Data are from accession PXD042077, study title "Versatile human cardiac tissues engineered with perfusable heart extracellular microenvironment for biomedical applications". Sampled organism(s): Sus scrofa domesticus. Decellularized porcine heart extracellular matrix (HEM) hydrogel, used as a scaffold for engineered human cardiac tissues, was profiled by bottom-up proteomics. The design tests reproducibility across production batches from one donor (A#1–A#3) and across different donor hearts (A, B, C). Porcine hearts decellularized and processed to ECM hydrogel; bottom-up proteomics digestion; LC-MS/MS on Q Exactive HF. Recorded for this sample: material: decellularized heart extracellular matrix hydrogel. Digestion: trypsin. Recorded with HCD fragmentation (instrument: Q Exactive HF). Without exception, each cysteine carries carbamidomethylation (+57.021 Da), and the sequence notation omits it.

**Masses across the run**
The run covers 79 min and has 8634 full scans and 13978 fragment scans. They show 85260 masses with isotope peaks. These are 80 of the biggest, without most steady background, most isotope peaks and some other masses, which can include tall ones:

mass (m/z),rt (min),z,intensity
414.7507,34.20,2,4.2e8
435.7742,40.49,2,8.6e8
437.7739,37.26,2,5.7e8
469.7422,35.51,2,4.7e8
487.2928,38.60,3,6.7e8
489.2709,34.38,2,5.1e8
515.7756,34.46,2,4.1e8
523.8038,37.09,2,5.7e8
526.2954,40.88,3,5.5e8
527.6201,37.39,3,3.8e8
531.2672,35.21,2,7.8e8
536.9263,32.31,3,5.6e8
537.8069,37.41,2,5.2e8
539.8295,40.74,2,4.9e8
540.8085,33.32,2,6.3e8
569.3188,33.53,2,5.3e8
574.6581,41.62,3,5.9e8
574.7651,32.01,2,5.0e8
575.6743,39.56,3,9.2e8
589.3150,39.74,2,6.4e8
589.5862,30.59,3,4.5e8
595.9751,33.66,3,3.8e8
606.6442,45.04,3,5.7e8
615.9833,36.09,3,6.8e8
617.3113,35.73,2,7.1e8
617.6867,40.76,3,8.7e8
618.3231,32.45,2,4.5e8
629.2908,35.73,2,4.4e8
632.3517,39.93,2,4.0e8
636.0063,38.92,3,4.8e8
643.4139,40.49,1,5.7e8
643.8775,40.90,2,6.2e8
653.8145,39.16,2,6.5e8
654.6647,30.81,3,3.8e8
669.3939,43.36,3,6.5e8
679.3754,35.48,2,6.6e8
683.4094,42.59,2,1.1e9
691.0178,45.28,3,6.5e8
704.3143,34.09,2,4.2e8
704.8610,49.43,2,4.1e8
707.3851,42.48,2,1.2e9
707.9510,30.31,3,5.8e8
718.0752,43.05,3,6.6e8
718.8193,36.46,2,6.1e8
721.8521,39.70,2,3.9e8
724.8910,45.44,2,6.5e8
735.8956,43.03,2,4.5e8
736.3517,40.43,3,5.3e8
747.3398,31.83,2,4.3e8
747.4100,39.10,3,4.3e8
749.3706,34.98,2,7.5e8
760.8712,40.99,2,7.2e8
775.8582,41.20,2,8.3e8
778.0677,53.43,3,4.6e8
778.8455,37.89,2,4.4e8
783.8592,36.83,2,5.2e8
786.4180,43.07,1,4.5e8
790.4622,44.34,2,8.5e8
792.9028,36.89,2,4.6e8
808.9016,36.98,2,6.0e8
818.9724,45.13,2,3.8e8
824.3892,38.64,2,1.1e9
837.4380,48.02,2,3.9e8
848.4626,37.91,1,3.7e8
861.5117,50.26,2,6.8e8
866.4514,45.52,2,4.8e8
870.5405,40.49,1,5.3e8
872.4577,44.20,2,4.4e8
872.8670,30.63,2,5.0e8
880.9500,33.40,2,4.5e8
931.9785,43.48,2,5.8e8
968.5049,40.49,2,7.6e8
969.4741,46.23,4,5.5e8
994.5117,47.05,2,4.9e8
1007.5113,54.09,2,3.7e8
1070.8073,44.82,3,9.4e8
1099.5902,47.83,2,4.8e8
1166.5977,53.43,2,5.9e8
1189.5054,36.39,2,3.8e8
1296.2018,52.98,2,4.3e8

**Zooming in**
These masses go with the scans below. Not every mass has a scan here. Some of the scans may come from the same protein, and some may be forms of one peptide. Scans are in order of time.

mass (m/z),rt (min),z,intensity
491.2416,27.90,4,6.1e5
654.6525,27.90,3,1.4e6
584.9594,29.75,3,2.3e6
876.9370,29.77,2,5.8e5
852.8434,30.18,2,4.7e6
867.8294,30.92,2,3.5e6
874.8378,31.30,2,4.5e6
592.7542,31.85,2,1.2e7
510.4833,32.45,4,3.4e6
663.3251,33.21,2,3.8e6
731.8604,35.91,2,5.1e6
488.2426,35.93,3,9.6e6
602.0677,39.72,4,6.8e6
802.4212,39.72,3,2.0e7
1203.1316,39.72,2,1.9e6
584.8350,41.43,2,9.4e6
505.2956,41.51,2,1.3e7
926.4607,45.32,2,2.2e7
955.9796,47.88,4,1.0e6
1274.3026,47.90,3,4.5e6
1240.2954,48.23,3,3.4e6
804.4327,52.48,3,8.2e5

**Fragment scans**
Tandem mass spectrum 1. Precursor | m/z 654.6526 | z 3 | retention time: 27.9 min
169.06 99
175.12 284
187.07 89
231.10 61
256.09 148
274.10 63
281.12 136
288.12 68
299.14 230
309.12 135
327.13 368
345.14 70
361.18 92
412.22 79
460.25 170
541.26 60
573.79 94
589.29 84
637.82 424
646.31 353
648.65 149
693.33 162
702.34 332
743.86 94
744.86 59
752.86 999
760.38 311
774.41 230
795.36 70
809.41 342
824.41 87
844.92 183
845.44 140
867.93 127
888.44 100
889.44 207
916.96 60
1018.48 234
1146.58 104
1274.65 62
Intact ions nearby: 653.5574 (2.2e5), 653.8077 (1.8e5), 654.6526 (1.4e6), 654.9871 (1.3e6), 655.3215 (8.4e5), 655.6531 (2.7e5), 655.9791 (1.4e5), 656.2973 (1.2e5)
Possible identities: {"EGSALTEGAKEDKGEVADR": "firm"}
Marked peaks: 752.86 is y14++, 637.82 is y12++, 327.13 is b4-H2O, 646.31 is y6, 809.41 is y15++, 702.34 is y13++, 175.12 is y1, 1018.48 is y9, 774.41 is y7, 889.44 is y8, 844.92 is y16++, 460.25 is y4, 693.33 is y13-H2O++, 648.65 is precursor-H2O+++, 256.09 is b3-H2O, 1146.58 is y10, 888.44 is y17++, 169.06 is b2-H2O, 573.79 is y10++, 743.86 is y14-H2O++, 361.18 is y3, 187.07 is b2, 589.29 is y5, 345.14 is b4, 288.12 is int TEG, 274.10 is b3, 1274.65 is y12, 231.10 is int TE, 541.26 is b6-H2O, 916.96 is y18++

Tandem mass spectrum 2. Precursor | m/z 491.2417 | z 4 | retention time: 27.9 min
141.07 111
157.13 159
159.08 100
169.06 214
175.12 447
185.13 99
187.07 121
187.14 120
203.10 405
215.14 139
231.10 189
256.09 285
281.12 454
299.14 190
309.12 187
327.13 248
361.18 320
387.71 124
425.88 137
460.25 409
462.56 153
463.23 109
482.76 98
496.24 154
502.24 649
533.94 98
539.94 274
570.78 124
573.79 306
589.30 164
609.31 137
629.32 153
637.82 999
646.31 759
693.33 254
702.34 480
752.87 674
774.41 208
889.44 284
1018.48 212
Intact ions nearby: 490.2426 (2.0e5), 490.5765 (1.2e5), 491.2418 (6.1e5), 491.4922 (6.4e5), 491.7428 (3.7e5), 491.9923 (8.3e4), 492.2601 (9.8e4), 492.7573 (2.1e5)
The same neutral mass as scan 1, at another charge and at about the same time. The peaks in common include that scan's y6, y7, y8, y9, y10++, y12++, y13++ and y14++.
Possible identities: {"EGSALTEGAKEDKGEVADR": "firm"}
Marked peaks: 637.82 is y12++, 646.31 is y6, 752.87 is y14++, 502.24 is y14+++, 702.34 is y13++, 175.12 is y1, 460.25 is y4, 203.10 is int TE-CO, 361.18 is y3, 573.79 is y10++, 256.09 is b3-H2O, 889.44 is y8, 539.94 is y15+++, 693.33 is y13-H2O++, 327.13 is b4-H2O, 169.06 is b2-H2O, 1018.48 is y9, 774.41 is y7, 231.10 is int TE, 589.30 is y5, 157.13 is int AL-CO, 215.14 is int LT, 609.31 is y11++, 387.71 is y7++, 187.07 is b2, 187.14 is int LT-CO, 159.08 is a2, 185.13 is int AL

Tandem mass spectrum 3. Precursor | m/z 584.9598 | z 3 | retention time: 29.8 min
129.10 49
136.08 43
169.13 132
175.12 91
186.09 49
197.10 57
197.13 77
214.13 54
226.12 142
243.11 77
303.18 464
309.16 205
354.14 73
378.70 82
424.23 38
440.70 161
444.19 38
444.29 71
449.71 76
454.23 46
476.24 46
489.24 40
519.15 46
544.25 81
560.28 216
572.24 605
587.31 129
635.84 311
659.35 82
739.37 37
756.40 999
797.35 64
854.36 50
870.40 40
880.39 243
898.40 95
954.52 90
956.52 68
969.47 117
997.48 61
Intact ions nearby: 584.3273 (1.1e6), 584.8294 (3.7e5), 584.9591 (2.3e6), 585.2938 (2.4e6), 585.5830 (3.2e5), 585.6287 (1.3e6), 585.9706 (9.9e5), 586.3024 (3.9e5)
Possible identities: {"DRDGQPQTVPVAADQR": "firm"}
Marked peaks: 756.40 is y7, 572.24 is b5, 303.18 is y2, 880.39 is b8-H2O, 560.28 is y5, 440.70 is b8-H2O++, 226.12 is int QP, 169.13 is int VP-CO, 969.47 is a9, 898.40 is b8, 175.12 is y1, 378.70 is y7++, 659.35 is y6, 544.25 is a5, 197.13 is int VP, 449.71 is b8++, 956.52 is y9, 797.35 is b7, 997.48 is b9, 186.09 is int GQ, 454.23 is int PVAAD, 870.40 is a8, 489.24 is y4, 444.19 is b4, 739.37 is y7-NH3

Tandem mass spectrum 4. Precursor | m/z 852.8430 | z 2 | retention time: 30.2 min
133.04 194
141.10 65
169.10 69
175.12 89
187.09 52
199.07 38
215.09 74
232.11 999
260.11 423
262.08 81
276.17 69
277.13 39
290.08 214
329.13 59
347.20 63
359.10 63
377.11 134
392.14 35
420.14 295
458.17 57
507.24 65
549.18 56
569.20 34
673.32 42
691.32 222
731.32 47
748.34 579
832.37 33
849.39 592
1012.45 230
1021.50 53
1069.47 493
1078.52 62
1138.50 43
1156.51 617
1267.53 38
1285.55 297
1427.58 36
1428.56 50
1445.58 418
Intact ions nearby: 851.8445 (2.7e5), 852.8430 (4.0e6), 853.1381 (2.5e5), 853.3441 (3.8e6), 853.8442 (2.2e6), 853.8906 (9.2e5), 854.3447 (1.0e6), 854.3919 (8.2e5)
Possible identities: {"CVCESGYTGPSCATR": "firm"}
Marked peaks: 232.11 is a2, 1156.51 is y11, 849.39 is y8, 748.34 is y7, 1069.47 is y10, 260.11 is b2, 1445.58 is y13, 1285.55 is y12, 420.14 is b3, 1012.45 is y9, 691.32 is y6, 290.08 is int CE, 133.04 is a1, 377.11 is int CES, 175.12 is y1, 262.08 is int CE-CO, 276.17 is y2, 507.24 is y4, 359.10 is int CES-H2O, 347.20 is y3, 549.18 is b4, 1428.56 is y13-NH3, 731.32 is y7-NH3, 1138.50 is y11-H2O, 1267.53 is y12-H2O, 1427.58 is y13-H2O, 392.14 is a3, 832.37 is y8-NH3

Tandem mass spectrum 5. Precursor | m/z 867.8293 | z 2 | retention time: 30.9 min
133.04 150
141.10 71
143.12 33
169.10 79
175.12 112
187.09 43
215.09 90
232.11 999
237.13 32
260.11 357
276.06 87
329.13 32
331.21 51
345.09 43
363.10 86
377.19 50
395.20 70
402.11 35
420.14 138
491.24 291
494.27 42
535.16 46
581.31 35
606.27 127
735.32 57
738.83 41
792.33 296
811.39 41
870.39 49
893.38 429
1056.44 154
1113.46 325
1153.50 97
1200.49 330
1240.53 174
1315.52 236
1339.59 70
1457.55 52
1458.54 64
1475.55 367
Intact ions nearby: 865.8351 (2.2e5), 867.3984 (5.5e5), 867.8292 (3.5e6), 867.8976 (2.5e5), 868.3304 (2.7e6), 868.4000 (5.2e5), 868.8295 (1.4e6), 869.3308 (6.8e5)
Possible identities: {"CVCDSGYTGEDCGVR": "firm"}
Marked peaks: 232.11 is a2, 893.38 is y8, 1475.55 is y13, 260.11 is b2, 1200.49 is y11, 1113.46 is y10, 792.33 is y7, 491.24 is y4, 1315.52 is y12, 1056.44 is y9, 133.04 is a1, 420.14 is b3, 606.27 is y5, 175.12 is y1, 276.06 is int CD, 363.10 is int CDS, 1458.54 is y13-NH3, 1457.55 is y13-H2O, 331.21 is y3, 345.09 is int CDS-H2O

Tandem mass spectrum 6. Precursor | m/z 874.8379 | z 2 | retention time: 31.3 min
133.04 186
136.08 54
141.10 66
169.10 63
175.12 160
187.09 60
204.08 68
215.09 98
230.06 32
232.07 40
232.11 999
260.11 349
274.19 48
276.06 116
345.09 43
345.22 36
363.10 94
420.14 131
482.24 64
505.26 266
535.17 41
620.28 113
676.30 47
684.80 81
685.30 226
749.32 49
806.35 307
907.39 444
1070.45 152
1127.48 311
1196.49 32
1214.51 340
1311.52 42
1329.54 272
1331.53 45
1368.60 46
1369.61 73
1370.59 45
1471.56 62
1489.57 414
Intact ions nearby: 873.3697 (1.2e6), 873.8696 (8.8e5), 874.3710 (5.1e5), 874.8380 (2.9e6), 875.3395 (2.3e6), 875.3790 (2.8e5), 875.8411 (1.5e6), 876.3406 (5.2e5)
Possible identities: {"CVCDSGYTGEDCAVR": "firm"}
Marked peaks: 232.11 is a2, 907.39 is y8, 1489.57 is y13, 260.11 is b2, 1214.51 is y11, 1127.48 is y10, 806.35 is y7, 1329.54 is y12, 505.26 is y4, 133.04 is a1, 175.12 is y1, 1070.45 is y9, 420.14 is b3, 276.06 is int CD, 620.28 is y5, 363.10 is int CDS, 204.08 is int CA-CO, 1471.56 is y13-H2O, 136.08 is Imm-Y, 749.32 is y6, 274.19 is y2, 345.09 is int CDS-H2O, 1311.52 is y12-H2O, 535.17 is b4, 232.07 is int CA, 345.22 is y3, 1196.49 is y11-H2O

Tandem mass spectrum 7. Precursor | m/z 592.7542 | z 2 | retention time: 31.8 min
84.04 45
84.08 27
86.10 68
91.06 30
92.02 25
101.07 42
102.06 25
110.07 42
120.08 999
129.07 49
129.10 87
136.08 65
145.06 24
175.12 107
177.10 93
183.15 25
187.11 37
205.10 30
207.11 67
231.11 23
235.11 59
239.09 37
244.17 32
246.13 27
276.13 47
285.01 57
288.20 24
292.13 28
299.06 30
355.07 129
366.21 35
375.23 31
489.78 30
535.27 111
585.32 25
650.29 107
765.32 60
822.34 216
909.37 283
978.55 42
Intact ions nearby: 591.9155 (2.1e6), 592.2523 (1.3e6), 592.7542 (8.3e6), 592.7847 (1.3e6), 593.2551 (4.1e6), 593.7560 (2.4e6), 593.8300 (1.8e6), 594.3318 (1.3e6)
Possible identities: {"AGFSGDDCSLR": "firm"}
Marked peaks: 120.08 is Imm-F, 909.37 is y8, 822.34 is y7, 535.27 is y4, 650.29 is y5, 175.12 is y1, 177.10 is int GF-CO, 86.10 is Imm-L/I, 207.11 is int FS-CO, 765.32 is y6, 235.11 is int FS, 129.07 is b2, 276.13 is b3, 101.07 is a2, 375.23 is y3, 205.10 is int GF, 292.13 is int GFS, 145.06 is int SG, 288.20 is y2

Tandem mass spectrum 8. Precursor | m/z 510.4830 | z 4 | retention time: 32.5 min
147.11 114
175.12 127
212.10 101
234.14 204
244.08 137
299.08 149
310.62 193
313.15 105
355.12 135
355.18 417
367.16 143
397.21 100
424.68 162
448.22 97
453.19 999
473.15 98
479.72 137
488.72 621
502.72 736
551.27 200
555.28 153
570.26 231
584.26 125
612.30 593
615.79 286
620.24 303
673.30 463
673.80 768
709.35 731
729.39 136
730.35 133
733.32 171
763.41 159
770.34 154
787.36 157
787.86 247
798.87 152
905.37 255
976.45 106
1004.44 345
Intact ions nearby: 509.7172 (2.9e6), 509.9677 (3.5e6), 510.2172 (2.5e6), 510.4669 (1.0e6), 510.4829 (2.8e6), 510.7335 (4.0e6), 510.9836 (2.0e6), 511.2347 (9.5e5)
Possible identities: no peptide assigned

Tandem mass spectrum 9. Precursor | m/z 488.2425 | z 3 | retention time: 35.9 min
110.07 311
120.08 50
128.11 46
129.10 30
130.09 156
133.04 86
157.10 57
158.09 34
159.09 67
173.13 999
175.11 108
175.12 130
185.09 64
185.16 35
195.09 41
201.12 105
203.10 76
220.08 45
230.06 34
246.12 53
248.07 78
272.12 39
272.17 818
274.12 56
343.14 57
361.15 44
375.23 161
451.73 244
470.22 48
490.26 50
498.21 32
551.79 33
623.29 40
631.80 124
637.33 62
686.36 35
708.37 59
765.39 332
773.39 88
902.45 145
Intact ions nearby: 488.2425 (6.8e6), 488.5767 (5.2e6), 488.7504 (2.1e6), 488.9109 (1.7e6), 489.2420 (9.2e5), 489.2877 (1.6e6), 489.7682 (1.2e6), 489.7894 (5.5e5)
Possible identities: {"SLCSLHGAFDLSR": "firm"}
Marked peaks: 173.13 is a2, 765.39 is y7, 110.07 is Imm-H, 451.73 is y8++, 375.23 is y3, 902.45 is y8, 175.12 is y1, 631.80 is y11++, 201.12 is b2, 133.04 is Imm-C(cam), 248.07 is int CS, 637.33 is y5, 708.37 is y6, 343.14 is b3-H2O, 490.26 is y4, 120.08 is Imm-F, 220.08 is int CS-CO, 361.15 is b3, 195.09 is int HG, 623.29 is y11-NH3++, 230.06 is int CS-H2O, 158.09 is y1-NH3, 551.79 is y10++, 498.21 is int CSLH

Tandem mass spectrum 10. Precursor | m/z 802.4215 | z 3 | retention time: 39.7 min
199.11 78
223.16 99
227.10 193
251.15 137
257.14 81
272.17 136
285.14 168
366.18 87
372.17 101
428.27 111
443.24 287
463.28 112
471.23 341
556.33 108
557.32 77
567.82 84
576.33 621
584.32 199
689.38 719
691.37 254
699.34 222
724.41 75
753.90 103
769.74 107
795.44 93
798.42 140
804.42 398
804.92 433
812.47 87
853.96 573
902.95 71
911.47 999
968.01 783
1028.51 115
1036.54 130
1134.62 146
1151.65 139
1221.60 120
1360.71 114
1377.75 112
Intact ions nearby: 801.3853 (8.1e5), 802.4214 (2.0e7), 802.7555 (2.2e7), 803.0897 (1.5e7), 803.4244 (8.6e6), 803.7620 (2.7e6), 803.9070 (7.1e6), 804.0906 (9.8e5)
Possible identities: {"VSFHLDVTEPEPELAALERPR": "firm"}
Marked peaks: 911.47 is y16++, 968.01 is y17++, 689.38 is y12++, 576.33 is y10++, 853.96 is y15++, 804.92 is y14++ isotope, 804.42 is y14++, 471.23 is b4, 443.24 is a4, 691.37 is y18+++, 699.34 is b6, 584.32 is b5, 227.10 is int EP, 285.14 is int FH, 1134.62 is y10-NH3, 798.42 is b7, 1151.65 is y10, 251.15 is int HL, 272.17 is y2, 1036.54 is y18++, 1028.51 is b9, 1360.71 is y12-NH3, 1377.75 is y12, 463.28 is y8++, 428.27 is y3, 556.33 is a5, 753.90 is y13++, 372.17 is int SFH, 223.16 is int HL-CO, 795.44 is y7-NH3, 812.47 is y7, 366.18 is int HLD, 567.82 is y10-NH3++, 257.14 is int FH-CO, 199.11 is int EP-CO, 557.32 is y4, 724.41 is y6-NH3, 902.95 is y16-NH3++

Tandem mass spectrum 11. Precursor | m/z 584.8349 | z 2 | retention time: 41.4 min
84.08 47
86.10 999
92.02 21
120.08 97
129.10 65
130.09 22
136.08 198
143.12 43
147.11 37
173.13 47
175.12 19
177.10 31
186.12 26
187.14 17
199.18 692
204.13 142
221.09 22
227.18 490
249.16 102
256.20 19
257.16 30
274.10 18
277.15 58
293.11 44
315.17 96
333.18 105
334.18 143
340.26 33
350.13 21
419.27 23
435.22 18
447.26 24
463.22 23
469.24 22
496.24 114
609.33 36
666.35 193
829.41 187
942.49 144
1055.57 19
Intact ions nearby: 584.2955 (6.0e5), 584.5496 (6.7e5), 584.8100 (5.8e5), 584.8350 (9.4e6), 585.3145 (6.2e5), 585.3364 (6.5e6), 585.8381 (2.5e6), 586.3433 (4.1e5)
Possible identities: {"LLLYGLYEGK": "firm"}
Marked peaks: 86.10 is Imm-L/I, 199.18 is a2, 227.18 is b2, 136.08 is Imm-Y, 666.35 is y6, 829.41 is y7, 942.49 is y8, 334.18 is int LYG, 204.13 is y2, 496.24 is y4, 333.18 is y3, 249.16 is int LY-CO, 315.17 is y3-H2O, 129.10 is y1-H2O, 277.15 is int LY, 84.08 is Imm-K-NH3, 293.11 is int YE, 147.11 is y1, 609.33 is y5, 340.26 is b3, 186.12 is y2-H2O, 447.26 is int LLYG, 463.22 is int GLYE, 130.09 is y1-NH3, 221.09 is int YG, 350.13 is int YEG, 1055.57 is y9

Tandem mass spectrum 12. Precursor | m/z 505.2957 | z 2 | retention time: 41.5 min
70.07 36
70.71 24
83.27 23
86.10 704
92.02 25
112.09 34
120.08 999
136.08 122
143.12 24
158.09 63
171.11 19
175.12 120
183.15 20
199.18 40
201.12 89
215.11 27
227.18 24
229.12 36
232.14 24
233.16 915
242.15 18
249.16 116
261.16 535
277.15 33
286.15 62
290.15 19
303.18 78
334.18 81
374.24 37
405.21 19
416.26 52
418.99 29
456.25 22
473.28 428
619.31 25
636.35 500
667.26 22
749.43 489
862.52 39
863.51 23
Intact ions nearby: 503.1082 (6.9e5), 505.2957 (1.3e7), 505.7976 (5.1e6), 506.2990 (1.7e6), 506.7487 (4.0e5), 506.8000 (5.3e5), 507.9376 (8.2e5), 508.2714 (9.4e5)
Possible identities: {"FLLYGLAGR": "firm"}
Marked peaks: 120.08 is Imm-F, 233.16 is a2, 86.10 is Imm-L/I, 261.16 is b2, 636.35 is y6, 749.43 is y7, 473.28 is y5, 136.08 is Imm-Y, 175.12 is y1, 249.16 is int LY-CO, 334.18 is int LYG, 303.18 is y3, 158.09 is y1-NH3, 286.15 is y3-NH3, 416.26 is y4, 199.18 is int LL-CO, 862.52 is y8, 374.24 is b3, 112.09 is Imm-R-NH3, 277.15 is int LY, 215.11 is y2-NH3, 619.31 is y6-NH3, 232.14 is y2, 143.12 is int GL-CO, 227.18 is int LL, 456.25 is y5-NH3, 405.21 is int YGLA, 171.11 is int GL, 242.15 is int GLA

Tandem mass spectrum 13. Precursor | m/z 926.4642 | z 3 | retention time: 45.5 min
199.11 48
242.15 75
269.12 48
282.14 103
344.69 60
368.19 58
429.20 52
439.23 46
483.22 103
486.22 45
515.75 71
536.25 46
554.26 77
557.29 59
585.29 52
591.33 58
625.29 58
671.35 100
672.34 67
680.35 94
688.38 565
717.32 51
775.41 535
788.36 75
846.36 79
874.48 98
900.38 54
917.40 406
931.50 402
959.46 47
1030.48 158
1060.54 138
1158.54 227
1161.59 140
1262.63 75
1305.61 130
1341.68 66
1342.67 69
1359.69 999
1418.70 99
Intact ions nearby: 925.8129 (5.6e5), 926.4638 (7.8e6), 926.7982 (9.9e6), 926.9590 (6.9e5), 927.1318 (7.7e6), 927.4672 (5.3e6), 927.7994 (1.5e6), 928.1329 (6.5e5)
Possible identities: {"APGNVDAYEIQFIPTTEGVSPPFTAR": "firm"}
Marked peaks: 1359.69 is y13, 688.38 is y6, 775.41 is y7, 917.40 is b9, 931.50 is y9, 1158.54 is b11, 1030.48 is b10, 1161.59 is y11, 1060.54 is y10, 1305.61 is b12, 483.22 is int PGNVD, 282.14 is int SPP, 671.35 is y6-NH3, 1418.70 is b13, 874.48 is y8, 680.35 is y13++, 554.26 is b6, 1262.63 is y12, 788.36 is b8, 242.15 is int IQ, 1342.67 is y13-NH3, 1341.68 is y13-H2O, 344.69 is y6++, 625.29 is b7, 368.19 is int PGNV, 591.33 is y5, 900.38 is b9-NH3, 585.29 is int PTTEGV, 429.20 is int PTTE, 269.12 is int PGN, 199.11 is int PT, 439.23 is b5, 536.25 is b6-H2O, 486.22 is int PTTEG

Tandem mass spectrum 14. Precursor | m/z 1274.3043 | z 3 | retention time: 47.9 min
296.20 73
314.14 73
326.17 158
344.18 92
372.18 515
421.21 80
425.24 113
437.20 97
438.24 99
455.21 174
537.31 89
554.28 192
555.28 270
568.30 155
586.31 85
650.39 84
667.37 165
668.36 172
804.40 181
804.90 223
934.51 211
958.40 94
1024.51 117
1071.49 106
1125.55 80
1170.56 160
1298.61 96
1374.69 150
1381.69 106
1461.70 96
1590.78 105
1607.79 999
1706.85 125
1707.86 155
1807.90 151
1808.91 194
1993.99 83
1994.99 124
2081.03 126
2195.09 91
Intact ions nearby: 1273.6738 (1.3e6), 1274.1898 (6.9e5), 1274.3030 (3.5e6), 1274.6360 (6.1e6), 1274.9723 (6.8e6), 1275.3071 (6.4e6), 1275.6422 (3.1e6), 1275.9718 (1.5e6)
Possible identities: {"LEELTVTDATPESLQLSWTVPEGQFDHFLVQYK": "good"}
Marked peaks: 1607.79 is y13, 372.18 is b3, 555.28 is int PESLQ, 804.90 is y13++ isotope, 934.51 is y7, 1808.91 is y15 isotope, 804.40 is y13++, 668.36 is int PESLQL, 667.37 is b6-H2O, 326.17 is int VPE, 1707.86 is y14 isotope, 568.30 is b5-H2O, 1807.90 is y15, 1374.69 is y23++, 2081.03 is y17, 1706.85 is y14, 1994.99 is y16 isotope, 1381.69 is y11, 1590.78 is y13-NH3, 438.24 is y3, 344.18 is a3, 537.31 is y4, 586.31 is b5, 650.39 is y5, 1993.99 is y16, 421.21 is y3-NH3, 314.14 is int PES

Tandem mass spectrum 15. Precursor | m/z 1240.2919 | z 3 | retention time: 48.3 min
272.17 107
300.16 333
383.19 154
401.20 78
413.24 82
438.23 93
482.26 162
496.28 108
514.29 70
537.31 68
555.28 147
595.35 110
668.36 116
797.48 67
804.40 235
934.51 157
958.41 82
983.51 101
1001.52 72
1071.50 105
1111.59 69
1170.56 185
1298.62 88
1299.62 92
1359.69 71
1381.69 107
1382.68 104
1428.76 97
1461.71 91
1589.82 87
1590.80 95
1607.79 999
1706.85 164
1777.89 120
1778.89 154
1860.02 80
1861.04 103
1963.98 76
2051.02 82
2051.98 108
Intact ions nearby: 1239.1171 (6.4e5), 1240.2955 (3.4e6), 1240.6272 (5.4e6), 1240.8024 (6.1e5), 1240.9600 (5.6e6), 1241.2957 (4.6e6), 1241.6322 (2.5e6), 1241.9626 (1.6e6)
Possible identities: {"LGELTVTDATPESLQLSWAVPEGQFDHFLVQYK": "good"}
Marked peaks: 1607.79 is y13, 300.16 is b3, 804.40 is y13++, 1706.85 is y14, 934.51 is y7, 383.19 is int VPEG, 1778.89 is y15 isotope, 555.28 is int PESLQ, 1777.89 is y15, 668.36 is int PESLQL, 595.35 is b6-H2O, 496.28 is b5-H2O, 1381.69 is y11, 983.51 is b10-H2O, 438.23 is y3, 1461.71 is b27++, 413.24 is b4, 2051.02 is y17, 401.20 is int GELT, 1963.98 is y16, 1001.52 is b10, 1359.69 is y23++, 514.29 is b5, 537.31 is y4

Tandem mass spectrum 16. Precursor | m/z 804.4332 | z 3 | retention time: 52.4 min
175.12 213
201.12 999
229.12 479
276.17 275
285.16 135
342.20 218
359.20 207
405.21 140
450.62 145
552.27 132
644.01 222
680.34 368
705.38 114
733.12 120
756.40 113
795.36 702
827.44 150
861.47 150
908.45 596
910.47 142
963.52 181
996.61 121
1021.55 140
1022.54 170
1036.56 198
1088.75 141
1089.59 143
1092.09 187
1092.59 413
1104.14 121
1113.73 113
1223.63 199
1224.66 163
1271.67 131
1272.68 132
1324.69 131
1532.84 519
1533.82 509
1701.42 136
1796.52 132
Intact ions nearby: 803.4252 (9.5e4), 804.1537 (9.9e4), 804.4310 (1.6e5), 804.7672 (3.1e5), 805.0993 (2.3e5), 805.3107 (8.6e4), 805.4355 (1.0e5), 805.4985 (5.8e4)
Possible identities: {"DILAELSHPLVTTLLDQFETR": "firm"}
Marked peaks: 201.12 is a2, 795.36 is y6, 908.45 is y7, 1532.84 is y13, 229.12 is b2, 1092.59 is y19++ isotope, 680.34 is y5, 276.17 is y2, 342.20 is b3, 175.12 is y1, 1223.63 is y10, 1092.09 is y19++, 1089.59 is b10, 405.21 is y3, 552.27 is y4

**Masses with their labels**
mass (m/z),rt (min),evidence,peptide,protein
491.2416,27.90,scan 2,EGSALTEGAKEDKGEVADR,EPB41L3
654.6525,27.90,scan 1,EGSALTEGAKEDKGEVADR,EPB41L3
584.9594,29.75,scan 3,DRDGQPQTVPVAADQR,TNXB
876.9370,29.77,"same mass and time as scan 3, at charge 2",DRDGQPQTVPVAADQR,TNXB
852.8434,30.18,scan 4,CVCESGYTGPSCATR,TNXB
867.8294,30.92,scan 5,CVCDSGYTGEDCGVR,a variant or close relative of TNXB
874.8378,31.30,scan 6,CVCDSGYTGEDCAVR,TNXB
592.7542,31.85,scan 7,AGFSGDDCSLR,TNXB
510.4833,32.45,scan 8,unknown,-
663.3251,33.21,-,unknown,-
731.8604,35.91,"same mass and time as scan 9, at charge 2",SLCSLHGAFDLSR,TNXB
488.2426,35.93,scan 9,SLCSLHGAFDLSR,TNXB
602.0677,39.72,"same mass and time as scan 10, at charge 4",VSFHLDVTEPEPELAALERPR,OBSCN
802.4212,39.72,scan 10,VSFHLDVTEPEPELAALERPR,OBSCN
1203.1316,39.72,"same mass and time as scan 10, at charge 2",VSFHLDVTEPEPELAALERPR,OBSCN
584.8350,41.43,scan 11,LLLYGLYEGK,TNXB
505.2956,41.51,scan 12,FLLYGLAGR,TNXB
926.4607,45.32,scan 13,APGNVDAYEIQFIPTTEGVSPPFTAR,TNXB
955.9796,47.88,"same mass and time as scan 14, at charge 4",LEELTVTDATPESLQLSWTVPEGQFDHFLVQYK,TNXB
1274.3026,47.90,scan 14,LEELTVTDATPESLQLSWTVPEGQFDHFLVQYK,TNXB
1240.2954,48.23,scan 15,LGELTVTDATPESLQLSWAVPEGQFDHFLVQYK,TNXB
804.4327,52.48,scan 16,DILAELSHPLVTTLLDQFETR,OBSCN

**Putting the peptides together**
- Scans 3, 4, 5, 6, 7, 9, 11, 12, 13, 14 and 15: 11 peptides of Tenascin XB (TNXB, K7GRK7) or of its close relatives.
- Scans 10 and 16: 2 peptides of Obscurin (OBSCN, A0A8W4FR76). These scans cover residues 2061-2081 and 6932-6952 of its 8319 residues.